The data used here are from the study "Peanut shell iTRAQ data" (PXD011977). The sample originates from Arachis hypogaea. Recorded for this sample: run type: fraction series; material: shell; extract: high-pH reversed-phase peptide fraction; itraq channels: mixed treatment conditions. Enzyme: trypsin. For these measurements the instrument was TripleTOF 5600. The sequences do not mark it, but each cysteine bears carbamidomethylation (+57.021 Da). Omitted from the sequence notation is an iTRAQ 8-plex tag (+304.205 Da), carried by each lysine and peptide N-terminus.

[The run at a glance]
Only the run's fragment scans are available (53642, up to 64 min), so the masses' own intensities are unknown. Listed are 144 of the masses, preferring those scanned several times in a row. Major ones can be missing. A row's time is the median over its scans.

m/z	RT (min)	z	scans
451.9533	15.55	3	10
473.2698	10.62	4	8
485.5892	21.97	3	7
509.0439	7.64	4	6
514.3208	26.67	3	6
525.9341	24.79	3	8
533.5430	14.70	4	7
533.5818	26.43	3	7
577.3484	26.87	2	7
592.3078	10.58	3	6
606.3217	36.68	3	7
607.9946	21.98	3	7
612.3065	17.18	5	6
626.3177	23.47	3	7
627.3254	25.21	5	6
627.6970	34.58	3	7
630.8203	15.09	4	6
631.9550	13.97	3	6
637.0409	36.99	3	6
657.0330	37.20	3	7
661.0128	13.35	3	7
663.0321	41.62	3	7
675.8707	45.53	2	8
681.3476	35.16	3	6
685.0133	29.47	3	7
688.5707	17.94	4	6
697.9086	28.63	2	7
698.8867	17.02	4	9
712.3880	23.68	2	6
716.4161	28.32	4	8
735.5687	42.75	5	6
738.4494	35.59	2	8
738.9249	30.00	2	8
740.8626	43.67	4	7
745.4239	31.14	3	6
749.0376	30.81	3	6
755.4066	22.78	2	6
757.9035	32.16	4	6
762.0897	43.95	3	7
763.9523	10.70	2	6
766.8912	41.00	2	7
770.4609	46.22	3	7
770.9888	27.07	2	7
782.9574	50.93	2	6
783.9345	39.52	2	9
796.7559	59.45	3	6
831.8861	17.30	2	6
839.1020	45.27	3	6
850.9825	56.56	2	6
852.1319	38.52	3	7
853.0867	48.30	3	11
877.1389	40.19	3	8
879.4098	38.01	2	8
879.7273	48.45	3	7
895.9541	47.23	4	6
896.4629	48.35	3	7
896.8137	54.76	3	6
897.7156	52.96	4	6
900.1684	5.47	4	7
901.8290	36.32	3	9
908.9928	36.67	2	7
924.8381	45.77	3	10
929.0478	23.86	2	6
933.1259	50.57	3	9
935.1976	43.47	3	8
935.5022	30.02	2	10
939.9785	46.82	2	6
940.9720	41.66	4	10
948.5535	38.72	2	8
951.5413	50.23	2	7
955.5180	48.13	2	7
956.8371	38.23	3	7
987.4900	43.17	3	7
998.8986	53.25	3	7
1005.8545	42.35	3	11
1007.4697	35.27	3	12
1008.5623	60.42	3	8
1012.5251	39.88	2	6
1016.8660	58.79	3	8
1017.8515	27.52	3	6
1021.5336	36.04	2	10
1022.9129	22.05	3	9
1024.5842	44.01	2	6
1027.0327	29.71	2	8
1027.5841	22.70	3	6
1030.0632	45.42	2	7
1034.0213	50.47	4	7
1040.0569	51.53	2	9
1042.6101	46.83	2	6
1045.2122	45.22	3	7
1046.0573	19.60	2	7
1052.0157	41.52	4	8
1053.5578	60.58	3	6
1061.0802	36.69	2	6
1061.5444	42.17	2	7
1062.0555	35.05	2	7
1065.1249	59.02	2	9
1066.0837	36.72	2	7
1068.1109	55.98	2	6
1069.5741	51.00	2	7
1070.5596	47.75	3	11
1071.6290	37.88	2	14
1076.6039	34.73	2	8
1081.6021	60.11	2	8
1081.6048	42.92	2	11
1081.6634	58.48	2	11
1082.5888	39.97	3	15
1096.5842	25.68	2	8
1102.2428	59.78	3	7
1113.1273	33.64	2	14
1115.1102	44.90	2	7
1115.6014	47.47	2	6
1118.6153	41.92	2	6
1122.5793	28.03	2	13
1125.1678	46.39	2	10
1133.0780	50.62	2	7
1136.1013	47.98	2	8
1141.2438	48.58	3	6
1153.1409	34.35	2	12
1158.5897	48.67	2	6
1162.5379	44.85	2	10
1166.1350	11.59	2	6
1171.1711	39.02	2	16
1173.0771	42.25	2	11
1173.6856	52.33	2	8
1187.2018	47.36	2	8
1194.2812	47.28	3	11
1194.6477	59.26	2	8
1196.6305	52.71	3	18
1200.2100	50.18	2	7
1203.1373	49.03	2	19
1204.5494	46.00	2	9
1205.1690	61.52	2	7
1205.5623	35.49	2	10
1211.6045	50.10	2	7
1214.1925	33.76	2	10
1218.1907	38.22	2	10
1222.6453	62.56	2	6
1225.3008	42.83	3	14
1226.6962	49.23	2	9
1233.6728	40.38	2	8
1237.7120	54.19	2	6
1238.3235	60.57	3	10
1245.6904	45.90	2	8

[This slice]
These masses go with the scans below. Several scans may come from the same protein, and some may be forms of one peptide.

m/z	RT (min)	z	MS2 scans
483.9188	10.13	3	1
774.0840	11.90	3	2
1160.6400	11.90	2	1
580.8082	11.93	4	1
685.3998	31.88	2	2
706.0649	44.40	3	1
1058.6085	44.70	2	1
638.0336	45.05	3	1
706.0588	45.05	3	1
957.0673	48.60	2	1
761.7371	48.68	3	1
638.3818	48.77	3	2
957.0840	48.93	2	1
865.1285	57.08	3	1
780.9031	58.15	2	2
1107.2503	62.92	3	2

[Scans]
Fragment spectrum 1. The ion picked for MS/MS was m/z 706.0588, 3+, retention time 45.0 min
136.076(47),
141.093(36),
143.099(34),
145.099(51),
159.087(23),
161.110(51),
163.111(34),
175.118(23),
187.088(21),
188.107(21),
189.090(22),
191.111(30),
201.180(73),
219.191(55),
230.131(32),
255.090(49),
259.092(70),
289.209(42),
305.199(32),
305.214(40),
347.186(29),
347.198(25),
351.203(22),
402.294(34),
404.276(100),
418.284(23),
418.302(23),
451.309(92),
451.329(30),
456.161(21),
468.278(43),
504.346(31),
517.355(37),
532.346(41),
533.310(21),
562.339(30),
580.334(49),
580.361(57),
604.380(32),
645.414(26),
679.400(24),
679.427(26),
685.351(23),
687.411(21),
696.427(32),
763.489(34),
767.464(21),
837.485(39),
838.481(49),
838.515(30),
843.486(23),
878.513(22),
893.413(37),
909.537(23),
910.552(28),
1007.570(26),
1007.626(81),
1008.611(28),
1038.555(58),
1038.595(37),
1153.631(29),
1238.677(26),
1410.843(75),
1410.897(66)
Candidate peptides:
#1 LVSYAAEVTAQVEK (confidence 99%)
From: DUF538 family protein (Ahy_A06g027303, A0A445CN73)
Fragment ions:
136.076(47) = immonium Y,
141.093(36) = unknown,
143.099(34) = unknown,
145.099(51) = unknown,
159.087(23) = unknown,
161.110(51) = unknown,
163.111(34) = unknown,
175.118(23) = unknown,
187.088(21) = unknown,
188.107(21) = unknown,
189.090(22) = unknown,
191.111(30) = unknown,
201.180(73) = unknown,
219.191(55) = unknown,
230.131(32) = unknown,
255.090(49) = unknown,
259.092(70) = unknown,
289.209(42) = unknown,
305.199(32) = unknown,
305.214(40) = intact tag,
347.186(29) = unknown,
347.198(25) = unknown,
351.203(22) = unknown,
402.294(34) = unknown,
404.276(100) = unknown,
418.284(23) = unknown,
418.302(23) = b1,
451.309(92) = y1,
451.329(30) = unknown,
456.161(21) = unknown,
468.278(43) = unknown,
504.346(31) = unknown,
517.355(37) = b2,
532.346(41) = unknown,
533.310(21) = unknown,
562.339(30) = unknown,
580.334(49) = unknown,
580.361(57) = y2,
604.380(32) = unknown,
645.414(26) = unknown,
679.400(24) = unknown,
679.427(26) = y3,
685.351(23) = unknown,
687.411(21) = unknown,
696.427(32) = unknown,
763.489(34) = unknown,
767.464(21) = b4,
837.485(39) = unknown,
838.481(49) = b5,
838.515(30) = unknown,
843.486(23) = unknown,
878.513(22) = y5,
893.413(37) = unknown,
909.537(23) = b6,
910.552(28) = unknown,
1007.570(26) = unknown,
1007.626(81) = unknown,
1008.611(28) = unknown,
1038.555(58) = unknown,
1038.595(37) = b7,
1153.631(29) = unknown,
1238.677(26) = b9,
1410.843(75) = unknown,
1410.897(66) = unknown

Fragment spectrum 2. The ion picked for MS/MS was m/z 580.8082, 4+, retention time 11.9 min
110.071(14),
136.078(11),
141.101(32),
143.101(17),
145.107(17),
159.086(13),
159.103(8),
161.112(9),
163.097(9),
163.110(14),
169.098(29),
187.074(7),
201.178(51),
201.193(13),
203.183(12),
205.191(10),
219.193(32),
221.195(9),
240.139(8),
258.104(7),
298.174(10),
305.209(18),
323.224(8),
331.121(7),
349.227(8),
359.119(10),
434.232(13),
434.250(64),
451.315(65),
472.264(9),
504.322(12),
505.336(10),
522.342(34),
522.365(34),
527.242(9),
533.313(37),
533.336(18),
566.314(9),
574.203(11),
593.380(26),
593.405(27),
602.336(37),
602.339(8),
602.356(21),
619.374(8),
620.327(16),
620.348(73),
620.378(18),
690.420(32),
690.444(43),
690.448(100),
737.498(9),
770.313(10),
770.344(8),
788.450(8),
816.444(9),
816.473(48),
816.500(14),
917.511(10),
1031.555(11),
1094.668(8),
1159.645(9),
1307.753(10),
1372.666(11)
Candidate peptides:
#1 EVSPVTNDGADAAVPAAK (confidence 99%)
From: Glucose-6-phosphate isomerase (Ahy_A08g038524, A0A445BTQ1)
Fragment ions:
110.071(14) = unknown,
136.078(11) = unknown,
141.101(32) = unknown,
143.101(17) = unknown,
145.107(17) = unknown,
159.086(13) = unknown,
159.103(8) = unknown,
161.112(9) = unknown,
163.097(9) = unknown,
163.110(14) = unknown,
169.098(29) = unknown,
187.074(7) = unknown,
201.178(51) = unknown,
201.193(13) = unknown,
203.183(12) = unknown,
205.191(10) = unknown,
219.193(32) = unknown,
221.195(9) = unknown,
240.139(8) = unknown,
258.104(7) = internal-ADA,
298.174(10) = internal-PVT,
305.209(18) = intact tag,
323.224(8) = unknown,
331.121(7) = internal-TND,
349.227(8) = unknown,
359.119(10) = unknown,
434.232(13) = unknown,
434.250(64) = b1,
451.315(65) = y1,
472.264(9) = unknown,
504.322(12) = unknown,
505.336(10) = unknown,
522.342(34) = y2,
522.365(34) = unknown,
527.242(9) = internal-PVTND,
533.313(37) = b2,
533.336(18) = unknown,
566.314(9) = unknown,
574.203(11) = unknown,
593.380(26) = y3,
593.405(27) = unknown,
602.336(37) = unknown,
602.339(8) = b3-H2O,
602.356(21) = unknown,
619.374(8) = unknown,
620.327(16) = unknown,
620.348(73) = b3,
620.378(18) = unknown,
690.420(32) = unknown,
690.444(43) = y4,
690.448(100) = unknown,
737.498(9) = unknown,
770.313(10) = unknown,
770.344(8) = unknown,
788.450(8) = unknown,
816.444(9) = unknown,
816.473(48) = b5,
816.500(14) = unknown,
917.511(10) = b6,
1031.555(11) = b7,
1094.668(8) = unknown,
1159.645(9) = unknown,
1307.753(10) = unknown,
1372.666(11) = unknown

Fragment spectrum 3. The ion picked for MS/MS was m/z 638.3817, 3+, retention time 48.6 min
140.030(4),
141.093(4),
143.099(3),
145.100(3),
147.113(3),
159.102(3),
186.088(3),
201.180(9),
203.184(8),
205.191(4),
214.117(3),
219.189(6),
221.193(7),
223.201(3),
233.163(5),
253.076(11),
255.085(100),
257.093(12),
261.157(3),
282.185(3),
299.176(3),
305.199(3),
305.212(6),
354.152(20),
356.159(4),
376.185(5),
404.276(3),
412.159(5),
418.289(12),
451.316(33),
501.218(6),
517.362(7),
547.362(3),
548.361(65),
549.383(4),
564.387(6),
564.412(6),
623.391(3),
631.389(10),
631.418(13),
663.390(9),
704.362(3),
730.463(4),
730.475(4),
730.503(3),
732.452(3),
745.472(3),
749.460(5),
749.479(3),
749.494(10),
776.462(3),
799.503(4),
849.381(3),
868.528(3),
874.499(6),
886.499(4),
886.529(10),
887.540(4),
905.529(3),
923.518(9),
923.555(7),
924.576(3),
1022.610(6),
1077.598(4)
Candidate peptides:
#1 IVNVSSFLGQLK (confidence 99%)
From: (+)-neomenthol dehydrogenase (Ahy_A02g009446, A0A445EH43)
Fragment ions:
140.030(4) = unknown,
141.093(4) = unknown,
143.099(3) = unknown,
145.100(3) = unknown,
147.113(3) = unknown,
159.102(3) = unknown,
186.088(3) = unknown,
201.180(9) = unknown,
203.184(8) = unknown,
205.191(4) = unknown,
214.117(3) = unknown,
219.189(6) = unknown,
221.193(7) = unknown,
223.201(3) = unknown,
233.163(5) = unknown,
253.076(11) = unknown,
255.085(100) = unknown,
257.093(12) = unknown,
261.157(3) = unknown,
282.185(3) = unknown,
299.176(3) = unknown,
305.199(3) = unknown,
305.212(6) = intact tag,
354.152(20) = unknown,
356.159(4) = unknown,
376.185(5) = unknown,
404.276(3) = unknown,
412.159(5) = unknown,
418.289(12) = b1,
451.316(33) = y1,
501.218(6) = unknown,
517.362(7) = b2,
547.362(3) = unknown,
548.361(65) = unknown,
549.383(4) = unknown,
564.387(6) = unknown,
564.412(6) = unknown,
623.391(3) = unknown,
631.389(10) = unknown,
631.418(13) = unknown,
663.390(9) = unknown,
704.362(3) = unknown,
730.463(4) = unknown,
730.475(4) = b4,
730.503(3) = unknown,
732.452(3) = y4-NH3,
745.472(3) = unknown,
749.460(5) = unknown,
749.479(3) = y4,
749.494(10) = unknown,
776.462(3) = unknown,
799.503(4) = b5-H2O,
849.381(3) = unknown,
868.528(3) = unknown,
874.499(6) = unknown,
886.499(4) = unknown,
886.529(10) = b6-H2O,
887.540(4) = b6-H2O iso1,
905.529(3) = unknown,
923.518(9) = unknown,
923.555(7) = unknown,
924.576(3) = unknown,
1022.610(6) = unknown,
1077.598(4) = unknown

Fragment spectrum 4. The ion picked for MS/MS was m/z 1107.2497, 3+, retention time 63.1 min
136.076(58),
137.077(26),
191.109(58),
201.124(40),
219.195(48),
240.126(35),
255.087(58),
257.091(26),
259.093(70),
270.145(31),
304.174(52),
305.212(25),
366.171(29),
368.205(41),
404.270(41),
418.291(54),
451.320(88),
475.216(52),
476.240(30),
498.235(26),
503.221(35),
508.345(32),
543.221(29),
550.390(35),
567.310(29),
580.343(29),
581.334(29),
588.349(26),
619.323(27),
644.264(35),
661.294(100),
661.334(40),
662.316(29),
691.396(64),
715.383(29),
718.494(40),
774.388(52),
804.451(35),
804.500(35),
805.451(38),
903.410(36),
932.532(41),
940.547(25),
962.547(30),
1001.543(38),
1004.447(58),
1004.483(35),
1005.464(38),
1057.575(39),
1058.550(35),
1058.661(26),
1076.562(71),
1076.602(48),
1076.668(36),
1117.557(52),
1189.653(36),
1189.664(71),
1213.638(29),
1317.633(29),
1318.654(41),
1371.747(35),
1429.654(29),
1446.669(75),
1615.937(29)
Candidate peptides:
#1 VASELQSGIVTVSAQVEAELTELPMEER (confidence 90%)
From: Obg-like ATPase 1 (Ahy_B03g064756, A0A445A0D4)
Fragment ions:
136.076(58) = unknown,
137.077(26) = unknown,
191.109(58) = unknown,
201.124(40) = unknown,
219.195(48) = unknown,
240.126(35) = unknown,
255.087(58) = unknown,
257.091(26) = unknown,
259.093(70) = unknown,
270.145(31) = unknown,
304.174(52) = unknown,
305.212(25) = intact tag,
366.171(29) = unknown,
368.205(41) = unknown,
404.270(41) = unknown,
418.291(54) = unknown,
451.320(88) = unknown,
475.216(52) = unknown,
476.240(30) = unknown,
498.235(26) = unknown,
503.221(35) = unknown,
508.345(32) = unknown,
543.221(29) = unknown,
550.390(35) = unknown,
567.310(29) = unknown,
580.343(29) = unknown,
581.334(29) = unknown,
588.349(26) = unknown,
619.323(27) = unknown,
644.264(35) = y5-NH3,
661.294(100) = y5,
661.334(40) = unknown,
662.316(29) = unknown,
691.396(64) = b4,
715.383(29) = unknown,
718.494(40) = unknown,
774.388(52) = y6,
804.451(35) = unknown,
804.500(35) = unknown,
805.451(38) = unknown,
903.410(36) = y7,
932.532(41) = b6,
940.547(25) = unknown,
962.547(30) = unknown,
1001.543(38) = b7-H2O,
1004.447(58) = unknown,
1004.483(35) = y8,
1005.464(38) = unknown,
1057.575(39) = unknown,
1058.550(35) = unknown,
1058.661(26) = unknown,
1076.562(71) = unknown,
1076.602(48) = b8,
1076.668(36) = unknown,
1117.557(52) = y9,
1189.653(36) = unknown,
1189.664(71) = b9,
1213.638(29) = unknown,
1317.633(29) = y11,
1318.654(41) = unknown,
1371.747(35) = unknown,
1429.654(29) = y12-NH3,
1446.669(75) = y12,
1615.937(29) = unknown

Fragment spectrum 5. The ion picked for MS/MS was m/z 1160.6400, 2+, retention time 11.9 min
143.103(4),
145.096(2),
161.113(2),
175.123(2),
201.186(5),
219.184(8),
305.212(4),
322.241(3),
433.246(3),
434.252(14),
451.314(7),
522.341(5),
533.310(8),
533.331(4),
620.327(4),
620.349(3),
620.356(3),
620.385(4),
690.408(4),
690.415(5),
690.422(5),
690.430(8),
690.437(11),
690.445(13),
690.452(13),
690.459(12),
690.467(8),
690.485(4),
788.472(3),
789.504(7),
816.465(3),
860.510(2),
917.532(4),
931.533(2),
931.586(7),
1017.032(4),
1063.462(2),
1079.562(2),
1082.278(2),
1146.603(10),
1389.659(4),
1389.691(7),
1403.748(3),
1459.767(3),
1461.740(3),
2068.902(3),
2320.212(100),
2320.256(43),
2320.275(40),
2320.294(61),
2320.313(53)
The same neutral mass as scan 2, at another charge and at about the same time. Recurring here: that scan's b1, b3, b5, b6, y1 and y4.
Candidate peptides:
#1 EVSPVTNDGADAAVPAAK (confidence 99%)
From: Glucose-6-phosphate isomerase (Ahy_A08g038524, A0A445BTQ1)
Fragment ions:
143.103(4) = unknown,
145.096(2) = unknown,
161.113(2) = unknown,
175.123(2) = unknown,
201.186(5) = unknown,
219.184(8) = unknown,
305.212(4) = intact tag,
322.241(3) = unknown,
433.246(3) = unknown,
434.252(14) = b1,
451.314(7) = y1,
522.341(5) = unknown,
533.310(8) = unknown,
533.331(4) = b2,
620.327(4) = unknown,
620.349(3) = unknown,
620.356(3) = b3,
620.385(4) = unknown,
690.408(4) = unknown,
690.415(5) = unknown,
690.422(5) = unknown,
690.430(8) = unknown,
690.437(11) = unknown,
690.445(13) = y4,
690.452(13) = unknown,
690.459(12) = unknown,
690.467(8) = unknown,
690.485(4) = unknown,
788.472(3) = unknown,
789.504(7) = y5,
816.465(3) = b5,
860.510(2) = unknown,
917.532(4) = b6,
931.533(2) = unknown,
931.586(7) = y7,
1017.032(4) = unknown,
1063.462(2) = unknown,
1079.562(2) = unknown,
1082.278(2) = unknown,
1146.603(10) = b8,
1389.659(4) = unknown,
1389.691(7) = b11,
1403.748(3) = y12,
1459.767(3) = unknown,
1461.740(3) = unknown,
2068.902(3) = unknown,
2320.212(100) = unknown,
2320.256(43) = precursor,
2320.275(40) = unknown,
2320.294(61) = unknown,
2320.313(53) = unknown

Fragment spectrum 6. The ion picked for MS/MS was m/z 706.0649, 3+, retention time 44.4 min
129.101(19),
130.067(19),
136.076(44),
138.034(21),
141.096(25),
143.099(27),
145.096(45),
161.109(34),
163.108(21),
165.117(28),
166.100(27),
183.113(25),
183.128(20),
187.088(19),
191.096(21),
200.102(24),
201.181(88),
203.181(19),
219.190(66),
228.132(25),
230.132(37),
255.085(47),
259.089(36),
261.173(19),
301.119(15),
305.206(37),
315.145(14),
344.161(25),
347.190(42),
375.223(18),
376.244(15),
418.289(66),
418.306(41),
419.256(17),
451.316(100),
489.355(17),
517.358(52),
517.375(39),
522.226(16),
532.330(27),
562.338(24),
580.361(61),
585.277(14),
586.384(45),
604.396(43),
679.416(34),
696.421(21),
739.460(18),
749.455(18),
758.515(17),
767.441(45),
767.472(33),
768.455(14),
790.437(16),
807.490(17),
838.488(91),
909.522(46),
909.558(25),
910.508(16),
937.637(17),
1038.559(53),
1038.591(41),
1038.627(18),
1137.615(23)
The same precursor as scan 1. Shared peaks include scan 1's b2, b4, b5, b6, b7, y1, y2 and y3.
Candidate peptides:
#1 LVSYAAEVTAQVEK (confidence 99%)
From: DUF538 family protein (Ahy_A06g027303, A0A445CN73)
Fragment ions:
129.101(19) = unknown,
130.067(19) = unknown,
136.076(44) = immonium Y,
138.034(21) = unknown,
141.096(25) = unknown,
143.099(27) = unknown,
145.096(45) = unknown,
161.109(34) = unknown,
163.108(21) = unknown,
165.117(28) = unknown,
166.100(27) = unknown,
183.113(25) = unknown,
183.128(20) = unknown,
187.088(19) = unknown,
191.096(21) = unknown,
200.102(24) = unknown,
201.181(88) = unknown,
203.181(19) = unknown,
219.190(66) = unknown,
228.132(25) = unknown,
230.132(37) = unknown,
255.085(47) = unknown,
259.089(36) = unknown,
261.173(19) = unknown,
301.119(15) = unknown,
305.206(37) = unknown,
315.145(14) = unknown,
344.161(25) = unknown,
347.190(42) = unknown,
375.223(18) = unknown,
376.244(15) = unknown,
418.289(66) = b1,
418.306(41) = unknown,
419.256(17) = unknown,
451.316(100) = y1,
489.355(17) = unknown,
517.358(52) = b2,
517.375(39) = unknown,
522.226(16) = unknown,
532.330(27) = unknown,
562.338(24) = y2-H2O,
580.361(61) = y2,
585.277(14) = unknown,
586.384(45) = b3-H2O,
604.396(43) = b3,
679.416(34) = y3,
696.421(21) = unknown,
739.460(18) = a4,
749.455(18) = b4-H2O,
758.515(17) = unknown,
767.441(45) = unknown,
767.472(33) = b4,
768.455(14) = unknown,
790.437(16) = unknown,
807.490(17) = y4,
838.488(91) = b5,
909.522(46) = b6,
909.558(25) = unknown,
910.508(16) = unknown,
937.637(17) = unknown,
1038.559(53) = unknown,
1038.591(41) = b7,
1038.627(18) = unknown,
1137.615(23) = unknown

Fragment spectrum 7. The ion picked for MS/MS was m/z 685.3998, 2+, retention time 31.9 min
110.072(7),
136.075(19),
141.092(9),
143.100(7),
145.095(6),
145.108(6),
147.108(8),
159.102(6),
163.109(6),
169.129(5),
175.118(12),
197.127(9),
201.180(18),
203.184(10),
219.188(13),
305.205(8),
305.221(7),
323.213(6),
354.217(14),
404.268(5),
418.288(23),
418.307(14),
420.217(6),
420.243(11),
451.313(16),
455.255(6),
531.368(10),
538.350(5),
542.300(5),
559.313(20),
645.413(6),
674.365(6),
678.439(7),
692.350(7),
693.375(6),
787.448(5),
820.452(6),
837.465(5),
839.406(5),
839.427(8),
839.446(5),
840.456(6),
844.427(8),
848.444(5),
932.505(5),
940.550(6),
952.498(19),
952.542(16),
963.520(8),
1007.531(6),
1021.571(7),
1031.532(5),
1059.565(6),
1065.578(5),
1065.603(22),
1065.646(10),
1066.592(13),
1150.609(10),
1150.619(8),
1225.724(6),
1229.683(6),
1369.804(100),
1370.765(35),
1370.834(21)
Candidate peptides:
#1 ILFGYTPVR (confidence 90%)
From: Ig-like domain-containing protein (Ahy_A03g012942, A0A445DUH8)
Fragment ions:
110.072(7) = unknown,
136.075(19) = immonium Y,
141.092(9) = unknown,
143.100(7) = unknown,
145.095(6) = unknown,
145.108(6) = unknown,
147.108(8) = unknown,
159.102(6) = unknown,
163.109(6) = unknown,
169.129(5) = unknown,
175.118(12) = y1,
197.127(9) = unknown,
201.180(18) = unknown,
203.184(10) = unknown,
219.188(13) = unknown,
305.205(8) = unknown,
305.221(7) = unknown,
323.213(6) = unknown,
354.217(14) = y3-NH3,
404.268(5) = unknown,
418.288(23) = b1,
418.307(14) = unknown,
420.217(6) = y7++,
420.243(11) = unknown,
451.313(16) = unknown,
455.255(6) = y4-NH3,
531.368(10) = b2,
538.350(5) = unknown,
542.300(5) = unknown,
559.313(20) = unknown,
645.413(6) = unknown,
674.365(6) = y6-H2O,
678.439(7) = b3,
692.350(7) = unknown,
693.375(6) = unknown,
787.448(5) = unknown,
820.452(6) = unknown,
837.465(5) = unknown,
839.406(5) = unknown,
839.427(8) = unknown,
839.446(5) = y7,
840.456(6) = y7 iso1,
844.427(8) = unknown,
848.444(5) = unknown,
932.505(5) = unknown,
940.550(6) = unknown,
952.498(19) = unknown,
952.542(16) = y8,
963.520(8) = unknown,
1007.531(6) = unknown,
1021.571(7) = unknown,
1031.532(5) = unknown,
1059.565(6) = unknown,
1065.578(5) = unknown,
1065.603(22) = unknown,
1065.646(10) = unknown,
1066.592(13) = unknown,
1150.609(10) = unknown,
1150.619(8) = unknown,
1225.724(6) = unknown,
1229.683(6) = unknown,
1369.804(100) = precursor,
1370.765(35) = unknown,
1370.834(21) = unknown

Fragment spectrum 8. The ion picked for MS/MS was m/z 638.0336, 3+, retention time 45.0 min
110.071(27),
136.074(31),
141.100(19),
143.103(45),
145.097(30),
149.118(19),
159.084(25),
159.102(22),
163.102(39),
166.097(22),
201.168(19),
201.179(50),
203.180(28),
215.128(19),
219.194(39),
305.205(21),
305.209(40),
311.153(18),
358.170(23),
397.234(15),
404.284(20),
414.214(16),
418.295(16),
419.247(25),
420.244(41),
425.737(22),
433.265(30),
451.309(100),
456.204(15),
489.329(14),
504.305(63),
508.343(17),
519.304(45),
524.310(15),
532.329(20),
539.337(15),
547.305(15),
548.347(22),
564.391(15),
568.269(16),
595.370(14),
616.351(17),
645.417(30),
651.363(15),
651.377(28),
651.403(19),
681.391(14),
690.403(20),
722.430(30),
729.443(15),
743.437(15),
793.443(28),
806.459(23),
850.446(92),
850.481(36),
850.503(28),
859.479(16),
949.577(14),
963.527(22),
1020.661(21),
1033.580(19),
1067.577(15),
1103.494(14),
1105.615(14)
Candidate peptides:
#1 GAAFAAGLAAGIWK (confidence 90%)
From: glycerol kinase (Ahy_B09g095669, A0A444XFP2)
Fragment ions:
110.071(27) = unknown,
136.074(31) = unknown,
141.100(19) = unknown,
143.103(45) = unknown,
145.097(30) = unknown,
149.118(19) = unknown,
159.084(25) = unknown,
159.102(22) = unknown,
163.102(39) = unknown,
166.097(22) = unknown,
201.168(19) = unknown,
201.179(50) = unknown,
203.180(28) = unknown,
215.128(19) = unknown,
219.194(39) = unknown,
305.205(21) = unknown,
305.209(40) = intact tag,
311.153(18) = unknown,
358.170(23) = unknown,
397.234(15) = unknown,
404.284(20) = unknown,
414.214(16) = unknown,
418.295(16) = unknown,
419.247(25) = unknown,
420.244(41) = unknown,
425.737(22) = unknown,
433.265(30) = b2,
451.309(100) = y1,
456.204(15) = unknown,
489.329(14) = unknown,
504.305(63) = b3,
508.343(17) = unknown,
519.304(45) = unknown,
524.310(15) = unknown,
532.329(20) = unknown,
539.337(15) = unknown,
547.305(15) = unknown,
548.347(22) = unknown,
564.391(15) = unknown,
568.269(16) = unknown,
595.370(14) = unknown,
616.351(17) = unknown,
645.417(30) = unknown,
651.363(15) = unknown,
651.377(28) = b4,
651.403(19) = unknown,
681.391(14) = unknown,
690.403(20) = unknown,
722.430(30) = unknown,
729.443(15) = unknown,
743.437(15) = unknown,
793.443(28) = b6,
806.459(23) = unknown,
850.446(92) = unknown,
850.481(36) = b7,
850.503(28) = unknown,
859.479(16) = unknown,
949.577(14) = y6,
963.527(22) = unknown,
1020.661(21) = unknown,
1033.580(19) = unknown,
1067.577(15) = unknown,
1103.494(14) = unknown,
1105.615(14) = b10

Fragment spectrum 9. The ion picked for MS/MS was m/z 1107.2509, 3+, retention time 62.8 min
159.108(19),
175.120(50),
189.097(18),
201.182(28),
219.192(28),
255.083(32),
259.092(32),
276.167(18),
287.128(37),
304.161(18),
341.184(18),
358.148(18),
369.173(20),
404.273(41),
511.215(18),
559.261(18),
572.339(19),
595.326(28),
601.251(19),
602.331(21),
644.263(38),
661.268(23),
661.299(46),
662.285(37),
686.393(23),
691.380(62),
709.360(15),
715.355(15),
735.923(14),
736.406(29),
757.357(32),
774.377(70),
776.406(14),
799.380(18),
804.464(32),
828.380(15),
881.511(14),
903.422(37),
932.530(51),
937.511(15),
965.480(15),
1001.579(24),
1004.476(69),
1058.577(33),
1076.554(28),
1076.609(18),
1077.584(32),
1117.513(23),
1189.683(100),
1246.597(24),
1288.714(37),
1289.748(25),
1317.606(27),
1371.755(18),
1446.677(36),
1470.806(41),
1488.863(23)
Same precursor as scan 4 and at about the same time. Recurring here: that scan's b6, b8, b9, y5, y6, y7, y8 and y12.
Candidate peptides:
#1 VASELQSGIVTVSAQVEAELTELPMEER (confidence 99%)
From: Obg-like ATPase 1 (Ahy_B03g064756, A0A445A0D4)
Fragment ions:
159.108(19) = unknown,
175.120(50) = y1,
189.097(18) = unknown,
201.182(28) = unknown,
219.192(28) = unknown,
255.083(32) = unknown,
259.092(32) = internal-EE,
276.167(18) = unknown,
287.128(37) = unknown,
304.161(18) = y2,
341.184(18) = unknown,
358.148(18) = unknown,
369.173(20) = unknown,
404.273(41) = b1,
511.215(18) = unknown,
559.261(18) = unknown,
572.339(19) = unknown,
595.326(28) = unknown,
601.251(19) = unknown,
602.331(21) = unknown,
644.263(38) = y5-NH3,
661.268(23) = unknown,
661.299(46) = y5,
662.285(37) = unknown,
686.393(23) = unknown,
691.380(62) = b4,
709.360(15) = unknown,
715.355(15) = unknown,
735.923(14) = unknown,
736.406(29) = unknown,
757.357(32) = y6-NH3,
774.377(70) = y6,
776.406(14) = unknown,
799.380(18) = unknown,
804.464(32) = b5,
828.380(15) = unknown,
881.511(14) = unknown,
903.422(37) = y7,
932.530(51) = b6,
937.511(15) = unknown,
965.480(15) = unknown,
1001.579(24) = unknown,
1004.476(69) = y8,
1058.577(33) = b8-H2O,
1076.554(28) = unknown,
1076.609(18) = b8,
1077.584(32) = unknown,
1117.513(23) = unknown,
1189.683(100) = b9,
1246.597(24) = y10,
1288.714(37) = unknown,
1289.748(25) = unknown,
1317.606(27) = unknown,
1371.755(18) = b11-H2O,
1446.677(36) = y12,
1470.806(41) = unknown,
1488.863(23) = b12

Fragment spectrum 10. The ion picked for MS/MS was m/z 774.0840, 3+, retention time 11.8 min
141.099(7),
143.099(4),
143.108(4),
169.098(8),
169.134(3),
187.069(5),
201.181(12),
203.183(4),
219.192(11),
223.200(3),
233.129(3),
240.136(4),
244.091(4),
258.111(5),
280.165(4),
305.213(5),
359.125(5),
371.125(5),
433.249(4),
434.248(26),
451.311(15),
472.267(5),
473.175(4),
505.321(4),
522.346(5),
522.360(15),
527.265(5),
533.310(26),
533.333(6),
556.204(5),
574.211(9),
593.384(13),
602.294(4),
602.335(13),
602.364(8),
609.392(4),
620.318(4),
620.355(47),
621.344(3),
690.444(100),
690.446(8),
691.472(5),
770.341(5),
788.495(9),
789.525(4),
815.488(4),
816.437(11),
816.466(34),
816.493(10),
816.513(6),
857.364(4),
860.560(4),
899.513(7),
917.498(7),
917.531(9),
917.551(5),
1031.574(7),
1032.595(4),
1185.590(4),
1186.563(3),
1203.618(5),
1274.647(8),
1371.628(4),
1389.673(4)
Same neutral mass as scan 2, in a different charge state and at about the same time. Shared peaks include that scan's b1, b3, b5, b6, b7, y1, y3 and y4.
Candidate peptides:
#1 EVSPVTNDGADAAVPAAK (confidence 99%)
From: Glucose-6-phosphate isomerase (Ahy_A08g038524, A0A445BTQ1)
Fragment ions:
141.099(7) = unknown,
143.099(4) = unknown,
143.108(4) = unknown,
169.098(8) = internal-PA,
169.134(3) = unknown,
187.069(5) = internal-AD,
201.181(12) = unknown,
203.183(4) = unknown,
219.192(11) = unknown,
223.200(3) = unknown,
233.129(3) = unknown,
240.136(4) = internal-PAA,
244.091(4) = internal-DGA,
258.111(5) = unknown,
280.165(4) = unknown,
305.213(5) = intact tag,
359.125(5) = unknown,
371.125(5) = unknown,
433.249(4) = unknown,
434.248(26) = b1,
451.311(15) = y1,
472.267(5) = unknown,
473.175(4) = unknown,
505.321(4) = a2,
522.346(5) = unknown,
522.360(15) = y2,
527.265(5) = unknown,
533.310(26) = unknown,
533.333(6) = b2,
556.204(5) = unknown,
574.211(9) = unknown,
593.384(13) = y3,
602.294(4) = unknown,
602.335(13) = b3-H2O,
602.364(8) = unknown,
609.392(4) = unknown,
620.318(4) = unknown,
620.355(47) = b3,
621.344(3) = unknown,
690.444(100) = y4,
690.446(8) = unknown,
691.472(5) = unknown,
770.341(5) = unknown,
788.495(9) = unknown,
789.525(4) = y5,
815.488(4) = unknown,
816.437(11) = unknown,
816.466(34) = b5,
816.493(10) = unknown,
816.513(6) = unknown,
857.364(4) = unknown,
860.560(4) = y6,
899.513(7) = b6-H2O,
917.498(7) = unknown,
917.531(9) = b6,
917.551(5) = unknown,
1031.574(7) = b7,
1032.595(4) = unknown,
1185.590(4) = b9-H2O,
1186.563(3) = unknown,
1203.618(5) = b9,
1274.647(8) = b10,
1371.628(4) = unknown,
1389.673(4) = b11

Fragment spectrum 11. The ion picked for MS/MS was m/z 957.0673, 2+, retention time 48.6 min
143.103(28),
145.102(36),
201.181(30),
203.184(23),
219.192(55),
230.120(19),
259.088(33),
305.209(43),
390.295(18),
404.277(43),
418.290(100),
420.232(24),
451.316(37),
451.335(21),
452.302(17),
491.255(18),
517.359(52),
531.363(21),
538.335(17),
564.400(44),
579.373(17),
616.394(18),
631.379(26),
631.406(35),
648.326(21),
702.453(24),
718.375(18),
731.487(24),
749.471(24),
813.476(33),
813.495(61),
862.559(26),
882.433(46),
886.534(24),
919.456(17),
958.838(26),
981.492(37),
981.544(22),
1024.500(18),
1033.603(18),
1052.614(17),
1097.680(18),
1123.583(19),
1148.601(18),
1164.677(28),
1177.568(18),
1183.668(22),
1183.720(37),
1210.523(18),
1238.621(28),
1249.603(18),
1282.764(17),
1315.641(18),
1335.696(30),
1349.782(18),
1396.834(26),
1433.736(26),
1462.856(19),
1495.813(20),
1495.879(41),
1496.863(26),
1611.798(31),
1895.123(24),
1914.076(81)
The same neutral mass as scan 3, at another charge and at about the same time. Recurring here: scan 3's b1, b2, y1 and y4.
Candidate peptides:
#1 IVNVSSFLGQLK (confidence 99%)
From: (+)-neomenthol dehydrogenase (Ahy_A02g009446, A0A445EH43)
Fragment ions:
143.103(28) = unknown,
145.102(36) = unknown,
201.181(30) = unknown,
203.184(23) = unknown,
219.192(55) = unknown,
230.120(19) = unknown,
259.088(33) = unknown,
305.209(43) = intact tag,
390.295(18) = a1,
404.277(43) = unknown,
418.290(100) = b1,
420.232(24) = unknown,
451.316(37) = y1,
451.335(21) = unknown,
452.302(17) = unknown,
491.255(18) = unknown,
517.359(52) = b2,
531.363(21) = unknown,
538.335(17) = unknown,
564.400(44) = y2,
579.373(17) = unknown,
616.394(18) = unknown,
631.379(26) = unknown,
631.406(35) = b3,
648.326(21) = unknown,
702.453(24) = unknown,
718.375(18) = unknown,
731.487(24) = unknown,
749.471(24) = y4,
813.476(33) = unknown,
813.495(61) = unknown,
862.559(26) = y5,
882.433(46) = unknown,
886.534(24) = b6-H2O,
919.456(17) = unknown,
958.838(26) = unknown,
981.492(37) = unknown,
981.544(22) = unknown,
1024.500(18) = unknown,
1033.603(18) = b7-H2O,
1052.614(17) = unknown,
1097.680(18) = unknown,
1123.583(19) = unknown,
1148.601(18) = unknown,
1164.677(28) = b8,
1177.568(18) = unknown,
1183.668(22) = unknown,
1183.720(37) = y8,
1210.523(18) = unknown,
1238.621(28) = unknown,
1249.603(18) = unknown,
1282.764(17) = y9,
1315.641(18) = unknown,
1335.696(30) = unknown,
1349.782(18) = b10,
1396.834(26) = y10,
1433.736(26) = unknown,
1462.856(19) = b11,
1495.813(20) = unknown,
1495.879(41) = y11,
1496.863(26) = unknown,
1611.798(31) = unknown,
1895.123(24) = unknown,
1914.076(81) = unknown

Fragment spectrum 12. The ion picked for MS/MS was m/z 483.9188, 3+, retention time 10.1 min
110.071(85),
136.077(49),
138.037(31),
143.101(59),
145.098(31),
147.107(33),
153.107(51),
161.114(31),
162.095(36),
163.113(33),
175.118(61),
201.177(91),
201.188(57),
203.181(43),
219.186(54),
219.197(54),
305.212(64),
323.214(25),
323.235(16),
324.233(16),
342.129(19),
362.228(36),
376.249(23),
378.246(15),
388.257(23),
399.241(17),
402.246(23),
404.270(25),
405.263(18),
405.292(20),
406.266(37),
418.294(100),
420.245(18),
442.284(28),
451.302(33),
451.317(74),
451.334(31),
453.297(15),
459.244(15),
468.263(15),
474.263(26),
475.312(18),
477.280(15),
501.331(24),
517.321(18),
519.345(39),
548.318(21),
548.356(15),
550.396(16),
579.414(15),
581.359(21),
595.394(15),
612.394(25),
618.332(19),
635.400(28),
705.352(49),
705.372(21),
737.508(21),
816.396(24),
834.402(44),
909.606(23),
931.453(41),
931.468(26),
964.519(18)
Candidate peptides:
#1 LTPESSELNR (confidence 99%)
From: Uncharacterized protein (Ahy_B10g106080, A0A444X9S3)
Fragment ions:
110.071(85) = unknown,
136.077(49) = unknown,
138.037(31) = unknown,
143.101(59) = unknown,
145.098(31) = unknown,
147.107(33) = unknown,
153.107(51) = unknown,
161.114(31) = unknown,
162.095(36) = unknown,
163.113(33) = unknown,
175.118(61) = y1,
201.177(91) = unknown,
201.188(57) = unknown,
203.181(43) = unknown,
219.186(54) = unknown,
219.197(54) = unknown,
305.212(64) = intact tag,
323.214(25) = unknown,
323.235(16) = unknown,
324.233(16) = unknown,
342.129(19) = unknown,
362.228(36) = unknown,
376.249(23) = unknown,
378.246(15) = unknown,
388.257(23) = unknown,
399.241(17) = unknown,
402.246(23) = y3,
404.270(25) = unknown,
405.263(18) = unknown,
405.292(20) = unknown,
406.266(37) = unknown,
418.294(100) = b1,
420.245(18) = unknown,
442.284(28) = unknown,
451.302(33) = unknown,
451.317(74) = unknown,
451.334(31) = unknown,
453.297(15) = unknown,
459.244(15) = unknown,
468.263(15) = unknown,
474.263(26) = unknown,
475.312(18) = unknown,
477.280(15) = unknown,
501.331(24) = b2-H2O,
517.321(18) = unknown,
519.345(39) = b2,
548.318(21) = unknown,
548.356(15) = unknown,
550.396(16) = unknown,
579.414(15) = unknown,
581.359(21) = unknown,
595.394(15) = unknown,
612.394(25) = unknown,
618.332(19) = y5,
635.400(28) = unknown,
705.352(49) = y6,
705.372(21) = unknown,
737.508(21) = unknown,
816.396(24) = y7-H2O,
834.402(44) = y7,
909.606(23) = unknown,
931.453(41) = y8,
931.468(26) = unknown,
964.519(18) = unknown

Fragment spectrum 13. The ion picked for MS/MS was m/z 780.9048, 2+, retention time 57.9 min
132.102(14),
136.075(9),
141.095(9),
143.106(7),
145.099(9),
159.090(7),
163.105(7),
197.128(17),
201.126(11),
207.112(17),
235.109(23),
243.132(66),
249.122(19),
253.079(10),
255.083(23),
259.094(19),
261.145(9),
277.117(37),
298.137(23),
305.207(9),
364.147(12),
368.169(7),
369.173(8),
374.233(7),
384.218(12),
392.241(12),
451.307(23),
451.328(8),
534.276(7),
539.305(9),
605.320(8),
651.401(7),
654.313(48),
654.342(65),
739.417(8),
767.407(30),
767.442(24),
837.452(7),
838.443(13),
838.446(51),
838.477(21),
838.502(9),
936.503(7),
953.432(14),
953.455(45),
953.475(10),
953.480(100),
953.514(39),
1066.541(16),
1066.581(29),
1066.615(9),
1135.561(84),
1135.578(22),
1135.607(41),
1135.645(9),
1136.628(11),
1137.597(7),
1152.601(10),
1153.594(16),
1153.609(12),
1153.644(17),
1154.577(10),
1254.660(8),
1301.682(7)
Candidate peptides:
#1 SFDLADLSFEL (confidence 99%)
From: glycerol kinase (Ahy_B09g095669, A0A444XFP2)
Fragment ions:
132.102(14) = y1,
136.075(9) = unknown,
141.095(9) = unknown,
143.106(7) = unknown,
145.099(9) = unknown,
159.090(7) = unknown,
163.105(7) = unknown,
197.128(17) = unknown,
201.126(11) = unknown,
207.112(17) = unknown,
235.109(23) = unknown,
243.132(66) = y2-H2O,
249.122(19) = unknown,
253.079(10) = unknown,
255.083(23) = unknown,
259.094(19) = unknown,
261.145(9) = y2,
277.117(37) = unknown,
298.137(23) = unknown,
305.207(9) = unknown,
364.147(12) = unknown,
368.169(7) = unknown,
369.173(8) = unknown,
374.233(7) = unknown,
384.218(12) = unknown,
392.241(12) = b1,
451.307(23) = unknown,
451.328(8) = unknown,
534.276(7) = unknown,
539.305(9) = b2,
605.320(8) = unknown,
651.401(7) = unknown,
654.313(48) = unknown,
654.342(65) = b3,
739.417(8) = unknown,
767.407(30) = unknown,
767.442(24) = unknown,
837.452(7) = unknown,
838.443(13) = unknown,
838.446(51) = b5,
838.477(21) = unknown,
838.502(9) = unknown,
936.503(7) = unknown,
953.432(14) = unknown,
953.455(45) = unknown,
953.475(10) = unknown,
953.480(100) = b6,
953.514(39) = unknown,
1066.541(16) = unknown,
1066.581(29) = b7,
1066.615(9) = unknown,
1135.561(84) = unknown,
1135.578(22) = unknown,
1135.607(41) = b8-H2O,
1135.645(9) = unknown,
1136.628(11) = unknown,
1137.597(7) = unknown,
1152.601(10) = unknown,
1153.594(16) = unknown,
1153.609(12) = b8,
1153.644(17) = unknown,
1154.577(10) = unknown,
1254.660(8) = unknown,
1301.682(7) = unknown

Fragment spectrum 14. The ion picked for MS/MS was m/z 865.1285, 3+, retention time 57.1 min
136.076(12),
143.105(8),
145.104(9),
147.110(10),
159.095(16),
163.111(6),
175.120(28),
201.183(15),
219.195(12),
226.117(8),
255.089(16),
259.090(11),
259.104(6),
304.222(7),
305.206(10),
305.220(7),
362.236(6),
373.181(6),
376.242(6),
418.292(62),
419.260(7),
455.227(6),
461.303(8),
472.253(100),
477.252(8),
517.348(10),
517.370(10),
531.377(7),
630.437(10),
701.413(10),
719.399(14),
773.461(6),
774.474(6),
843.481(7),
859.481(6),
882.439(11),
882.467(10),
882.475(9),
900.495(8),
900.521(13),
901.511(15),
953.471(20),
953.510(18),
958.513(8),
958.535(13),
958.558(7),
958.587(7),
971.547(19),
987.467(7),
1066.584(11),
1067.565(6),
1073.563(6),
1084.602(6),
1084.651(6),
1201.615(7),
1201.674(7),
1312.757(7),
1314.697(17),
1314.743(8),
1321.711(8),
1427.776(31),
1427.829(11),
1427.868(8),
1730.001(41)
Candidate peptides:
#1 AQTNYALEGSVAIAGAAVQWLR (confidence 90%)
From: glycerol kinase (Ahy_B09g095669, A0A444XFP2)
Fragment ions:
136.076(12) = immonium Y,
143.105(8) = unknown,
145.104(9) = unknown,
147.110(10) = unknown,
159.095(16) = unknown,
163.111(6) = unknown,
175.120(28) = y1,
201.183(15) = unknown,
219.195(12) = unknown,
226.117(8) = unknown,
255.089(16) = unknown,
259.090(11) = unknown,
259.104(6) = unknown,
304.222(7) = unknown,
305.206(10) = unknown,
305.220(7) = unknown,
362.236(6) = unknown,
373.181(6) = unknown,
376.242(6) = unknown,
418.292(62) = unknown,
419.260(7) = unknown,
455.227(6) = unknown,
461.303(8) = unknown,
472.253(100) = unknown,
477.252(8) = unknown,
517.348(10) = unknown,
517.370(10) = unknown,
531.377(7) = unknown,
630.437(10) = unknown,
701.413(10) = y5,
719.399(14) = b4,
773.461(6) = unknown,
774.474(6) = unknown,
843.481(7) = y7,
859.481(6) = precursor-NH3+++,
882.439(11) = unknown,
882.467(10) = b5,
882.475(9) = unknown,
900.495(8) = y8,
900.521(13) = unknown,
901.511(15) = unknown,
953.471(20) = unknown,
953.510(18) = b6,
958.513(8) = unknown,
958.535(13) = unknown,
958.558(7) = unknown,
958.587(7) = unknown,
971.547(19) = y9,
987.467(7) = unknown,
1066.584(11) = b7,
1067.565(6) = unknown,
1073.563(6) = unknown,
1084.602(6) = unknown,
1084.651(6) = unknown,
1201.615(7) = unknown,
1201.674(7) = unknown,
1312.757(7) = unknown,
1314.697(17) = unknown,
1314.743(8) = unknown,
1321.711(8) = unknown,
1427.776(31) = unknown,
1427.829(11) = unknown,
1427.868(8) = unknown,
1730.001(41) = unknown

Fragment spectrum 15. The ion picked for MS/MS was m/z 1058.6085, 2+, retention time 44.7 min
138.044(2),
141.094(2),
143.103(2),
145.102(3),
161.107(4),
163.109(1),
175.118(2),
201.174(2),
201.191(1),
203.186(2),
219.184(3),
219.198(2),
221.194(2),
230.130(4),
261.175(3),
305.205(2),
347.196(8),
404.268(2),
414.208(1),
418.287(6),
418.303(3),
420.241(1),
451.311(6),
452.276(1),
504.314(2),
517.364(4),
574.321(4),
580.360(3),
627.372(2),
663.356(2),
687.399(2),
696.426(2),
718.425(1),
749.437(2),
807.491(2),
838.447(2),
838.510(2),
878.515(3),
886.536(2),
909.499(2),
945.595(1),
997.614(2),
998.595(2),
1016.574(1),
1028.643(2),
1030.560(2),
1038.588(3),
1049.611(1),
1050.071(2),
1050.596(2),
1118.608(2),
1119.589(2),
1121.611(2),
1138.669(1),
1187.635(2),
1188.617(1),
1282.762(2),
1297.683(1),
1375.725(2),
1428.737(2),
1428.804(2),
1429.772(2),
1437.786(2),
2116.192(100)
The same neutral mass as scan 6, in a different charge state and at about the same time. Shared peaks include scan 6's b2, b7, y1, y2 and y4.
Candidate peptides:
#1 LVSYAAEVTAQVEK (confidence 90%)
From: DUF538 family protein (Ahy_A06g027303, A0A445CN73)
Fragment ions:
138.044(2) = unknown,
141.094(2) = unknown,
143.103(2) = unknown,
145.102(3) = unknown,
161.107(4) = unknown,
163.109(1) = unknown,
175.118(2) = unknown,
201.174(2) = unknown,
201.191(1) = unknown,
203.186(2) = unknown,
219.184(3) = unknown,
219.198(2) = unknown,
221.194(2) = unknown,
230.130(4) = unknown,
261.175(3) = unknown,
305.205(2) = unknown,
347.196(8) = unknown,
404.268(2) = unknown,
414.208(1) = unknown,
418.287(6) = unknown,
418.303(3) = b1,
420.241(1) = unknown,
451.311(6) = y1,
452.276(1) = unknown,
504.314(2) = unknown,
517.364(4) = b2,
574.321(4) = unknown,
580.360(3) = y2,
627.372(2) = unknown,
663.356(2) = unknown,
687.399(2) = unknown,
696.426(2) = unknown,
718.425(1) = unknown,
749.437(2) = b4-H2O,
807.491(2) = y4,
838.447(2) = unknown,
838.510(2) = b5,
878.515(3) = y5,
886.536(2) = unknown,
909.499(2) = unknown,
945.595(1) = unknown,
997.614(2) = unknown,
998.595(2) = unknown,
1016.574(1) = unknown,
1028.643(2) = unknown,
1030.560(2) = unknown,
1038.588(3) = b7,
1049.611(1) = precursor-H2O++,
1050.071(2) = unknown,
1050.596(2) = unknown,
1118.608(2) = unknown,
1119.589(2) = unknown,
1121.611(2) = unknown,
1138.669(1) = unknown,
1187.635(2) = unknown,
1188.617(1) = unknown,
1282.762(2) = unknown,
1297.683(1) = unknown,
1375.725(2) = unknown,
1428.737(2) = unknown,
1428.804(2) = unknown,
1429.772(2) = unknown,
1437.786(2) = b11,
2116.192(100) = unknown

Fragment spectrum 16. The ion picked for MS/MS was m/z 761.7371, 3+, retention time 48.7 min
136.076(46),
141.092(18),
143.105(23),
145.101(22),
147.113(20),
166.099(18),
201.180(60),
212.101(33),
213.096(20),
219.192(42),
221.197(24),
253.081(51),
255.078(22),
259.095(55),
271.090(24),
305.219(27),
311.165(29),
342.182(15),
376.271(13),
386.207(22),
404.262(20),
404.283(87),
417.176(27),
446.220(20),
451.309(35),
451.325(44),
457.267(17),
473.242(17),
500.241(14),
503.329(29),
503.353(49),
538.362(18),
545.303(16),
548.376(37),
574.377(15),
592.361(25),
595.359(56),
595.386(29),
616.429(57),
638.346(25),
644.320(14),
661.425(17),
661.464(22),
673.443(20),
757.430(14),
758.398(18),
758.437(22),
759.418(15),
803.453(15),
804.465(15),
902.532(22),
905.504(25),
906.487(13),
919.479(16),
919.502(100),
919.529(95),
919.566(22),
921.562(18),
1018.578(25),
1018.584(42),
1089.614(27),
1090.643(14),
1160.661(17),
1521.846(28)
Candidate peptides: none found

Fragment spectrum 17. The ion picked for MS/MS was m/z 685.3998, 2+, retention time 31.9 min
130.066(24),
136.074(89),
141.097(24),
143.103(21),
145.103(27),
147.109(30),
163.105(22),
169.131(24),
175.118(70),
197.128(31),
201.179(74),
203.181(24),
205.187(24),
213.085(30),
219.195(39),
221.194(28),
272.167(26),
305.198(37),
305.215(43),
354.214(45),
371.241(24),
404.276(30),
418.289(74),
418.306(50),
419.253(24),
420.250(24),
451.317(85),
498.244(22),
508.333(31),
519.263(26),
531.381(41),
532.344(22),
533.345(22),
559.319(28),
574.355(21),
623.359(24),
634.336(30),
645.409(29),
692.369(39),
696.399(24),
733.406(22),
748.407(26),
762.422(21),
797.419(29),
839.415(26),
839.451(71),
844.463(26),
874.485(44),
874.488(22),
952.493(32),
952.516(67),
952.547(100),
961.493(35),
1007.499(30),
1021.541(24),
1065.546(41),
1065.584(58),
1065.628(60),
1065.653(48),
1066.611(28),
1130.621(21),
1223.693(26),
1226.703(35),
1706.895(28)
Same precursor as scan 7 and at about the same time. Shared peaks include that scan's b1, b2, y1 and y7.
Candidate peptides:
#1 ILFGYTPVR (confidence 99%)
From: Ig-like domain-containing protein (Ahy_A03g012942, A0A445DUH8)
Fragment ions:
130.066(24) = unknown,
136.074(89) = immonium Y,
141.097(24) = unknown,
143.103(21) = unknown,
145.103(27) = unknown,
147.109(30) = unknown,
163.105(22) = unknown,
169.131(24) = unknown,
175.118(70) = y1,
197.128(31) = unknown,
201.179(74) = unknown,
203.181(24) = unknown,
205.187(24) = unknown,
213.085(30) = unknown,
219.195(39) = unknown,
221.194(28) = unknown,
272.167(26) = unknown,
305.198(37) = unknown,
305.215(43) = unknown,
354.214(45) = y3-NH3,
371.241(24) = y3,
404.276(30) = unknown,
418.289(74) = b1,
418.306(50) = unknown,
419.253(24) = unknown,
420.250(24) = unknown,
451.317(85) = unknown,
498.244(22) = unknown,
508.333(31) = unknown,
519.263(26) = unknown,
531.381(41) = b2,
532.344(22) = unknown,
533.345(22) = unknown,
559.319(28) = unknown,
574.355(21) = unknown,
623.359(24) = unknown,
634.336(30) = unknown,
645.409(29) = unknown,
692.369(39) = y6,
696.399(24) = unknown,
733.406(22) = unknown,
748.407(26) = unknown,
762.422(21) = unknown,
797.419(29) = unknown,
839.415(26) = unknown,
839.451(71) = y7,
844.463(26) = unknown,
874.485(44) = unknown,
874.488(22) = unknown,
952.493(32) = unknown,
952.516(67) = y8,
952.547(100) = unknown,
961.493(35) = unknown,
1007.499(30) = unknown,
1021.541(24) = unknown,
1065.546(41) = unknown,
1065.584(58) = unknown,
1065.628(60) = unknown,
1065.653(48) = unknown,
1066.611(28) = unknown,
1130.621(21) = unknown,
1223.693(26) = unknown,
1226.703(35) = unknown,
1706.895(28) = unknown

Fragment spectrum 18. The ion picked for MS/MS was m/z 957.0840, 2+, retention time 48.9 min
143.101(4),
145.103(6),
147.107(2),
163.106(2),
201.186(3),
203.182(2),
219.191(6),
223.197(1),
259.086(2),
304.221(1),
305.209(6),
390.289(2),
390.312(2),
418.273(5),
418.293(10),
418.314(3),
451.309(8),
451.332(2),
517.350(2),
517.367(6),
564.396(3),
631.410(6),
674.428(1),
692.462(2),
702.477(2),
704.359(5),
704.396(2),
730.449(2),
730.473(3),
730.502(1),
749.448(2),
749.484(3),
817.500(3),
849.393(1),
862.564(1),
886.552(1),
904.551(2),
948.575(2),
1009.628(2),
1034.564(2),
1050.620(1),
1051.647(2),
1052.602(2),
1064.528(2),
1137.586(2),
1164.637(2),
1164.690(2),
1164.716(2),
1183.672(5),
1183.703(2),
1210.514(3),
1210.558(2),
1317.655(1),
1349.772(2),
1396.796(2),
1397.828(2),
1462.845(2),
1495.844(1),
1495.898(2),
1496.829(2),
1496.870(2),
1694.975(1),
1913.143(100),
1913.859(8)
Same neutral mass as scan 3, in a different charge state and at about the same time. Recurring here: that scan's b1, b2, b4 and y4.
Candidate peptides:
#1 IVNVSSFLGQLK (confidence 99%)
From: (+)-neomenthol dehydrogenase (Ahy_A02g009446, A0A445EH43)
Fragment ions:
143.101(4) = unknown,
145.103(6) = unknown,
147.107(2) = unknown,
163.106(2) = unknown,
201.186(3) = unknown,
203.182(2) = unknown,
219.191(6) = unknown,
223.197(1) = unknown,
259.086(2) = unknown,
304.221(1) = unknown,
305.209(6) = intact tag,
390.289(2) = unknown,
390.312(2) = unknown,
418.273(5) = unknown,
418.293(10) = b1,
418.314(3) = unknown,
451.309(8) = unknown,
451.332(2) = unknown,
517.350(2) = unknown,
517.367(6) = b2,
564.396(3) = y2,
631.410(6) = b3,
674.428(1) = unknown,
692.462(2) = y3,
702.477(2) = a4,
704.359(5) = unknown,
704.396(2) = unknown,
730.449(2) = unknown,
730.473(3) = b4,
730.502(1) = unknown,
749.448(2) = unknown,
749.484(3) = y4,
817.500(3) = b5,
849.393(1) = unknown,
862.564(1) = y5,
886.552(1) = unknown,
904.551(2) = b6,
948.575(2) = precursor-NH3++,
1009.628(2) = y6,
1034.564(2) = b7-NH3,
1050.620(1) = unknown,
1051.647(2) = unknown,
1052.602(2) = unknown,
1064.528(2) = unknown,
1137.586(2) = unknown,
1164.637(2) = unknown,
1164.690(2) = b8,
1164.716(2) = unknown,
1183.672(5) = unknown,
1183.703(2) = y8,
1210.514(3) = unknown,
1210.558(2) = unknown,
1317.655(1) = unknown,
1349.772(2) = b10,
1396.796(2) = y10,
1397.828(2) = unknown,
1462.845(2) = b11,
1495.844(1) = unknown,
1495.898(2) = y11,
1496.829(2) = unknown,
1496.870(2) = unknown,
1694.975(1) = unknown,
1913.143(100) = unknown,
1913.859(8) = unknown

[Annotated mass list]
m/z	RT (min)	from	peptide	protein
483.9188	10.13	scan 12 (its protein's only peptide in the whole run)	LTPESSELNR	Uncharacterized protein (A0A444X9S3) (rests on one peptide)
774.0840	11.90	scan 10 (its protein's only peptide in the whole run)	EVSPVTNDGADAAVPAAK	Glucose-6-phosphate isomerase (A0A445BTQ1) (rests on one peptide)
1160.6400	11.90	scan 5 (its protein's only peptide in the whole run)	EVSPVTNDGADAAVPAAK	Glucose-6-phosphate isomerase (A0A445BTQ1) (rests on one peptide)
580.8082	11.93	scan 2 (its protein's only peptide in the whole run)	EVSPVTNDGADAAVPAAK	Glucose-6-phosphate isomerase (A0A445BTQ1) (rests on one peptide)
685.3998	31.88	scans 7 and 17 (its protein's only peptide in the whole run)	ILFGYTPVR	Ig-like domain-containing protein (A0A445DUH8) (rests on one peptide)
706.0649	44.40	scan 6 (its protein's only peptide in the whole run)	LVSYAAEVTAQVEK	DUF538 family protein (A0A445CN73) (rests on one peptide)
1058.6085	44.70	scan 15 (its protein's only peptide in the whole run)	LVSYAAEVTAQVEK	DUF538 family protein (A0A445CN73) (rests on one peptide)
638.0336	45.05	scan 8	GAAFAAGLAAGIWK	glycerol kinase (A0A444XFP2)
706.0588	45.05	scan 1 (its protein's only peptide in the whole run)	LVSYAAEVTAQVEK	DUF538 family protein (A0A445CN73) (rests on one peptide)
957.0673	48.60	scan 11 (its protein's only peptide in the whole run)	IVNVSSFLGQLK	(+)-neomenthol dehydrogenase (A0A445EH43) (rests on one peptide)
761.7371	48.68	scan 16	unlabelled	-
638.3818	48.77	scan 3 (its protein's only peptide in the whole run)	IVNVSSFLGQLK	(+)-neomenthol dehydrogenase (A0A445EH43) (rests on one peptide)
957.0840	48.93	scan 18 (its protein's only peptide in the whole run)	IVNVSSFLGQLK	(+)-neomenthol dehydrogenase (A0A445EH43) (rests on one peptide)
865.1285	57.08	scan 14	AQTNYALEGSVAIAGAAVQWLR	glycerol kinase (A0A444XFP2)
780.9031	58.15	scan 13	SFDLADLSFEL	glycerol kinase (A0A444XFP2)
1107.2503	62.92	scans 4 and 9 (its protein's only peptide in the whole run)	VASELQSGIVTVSAQVEAELTELPMEER	Obg-like ATPase 1 (A0A445A0D4) (rests on one peptide)

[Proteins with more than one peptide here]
- Scans 8, 13 and 14: 3 peptides of glycerol kinase (Ahy_B09g095669, A0A444XFP2). These scans cover residues 307-328, 455-468 and 508-518 of its 518 residues.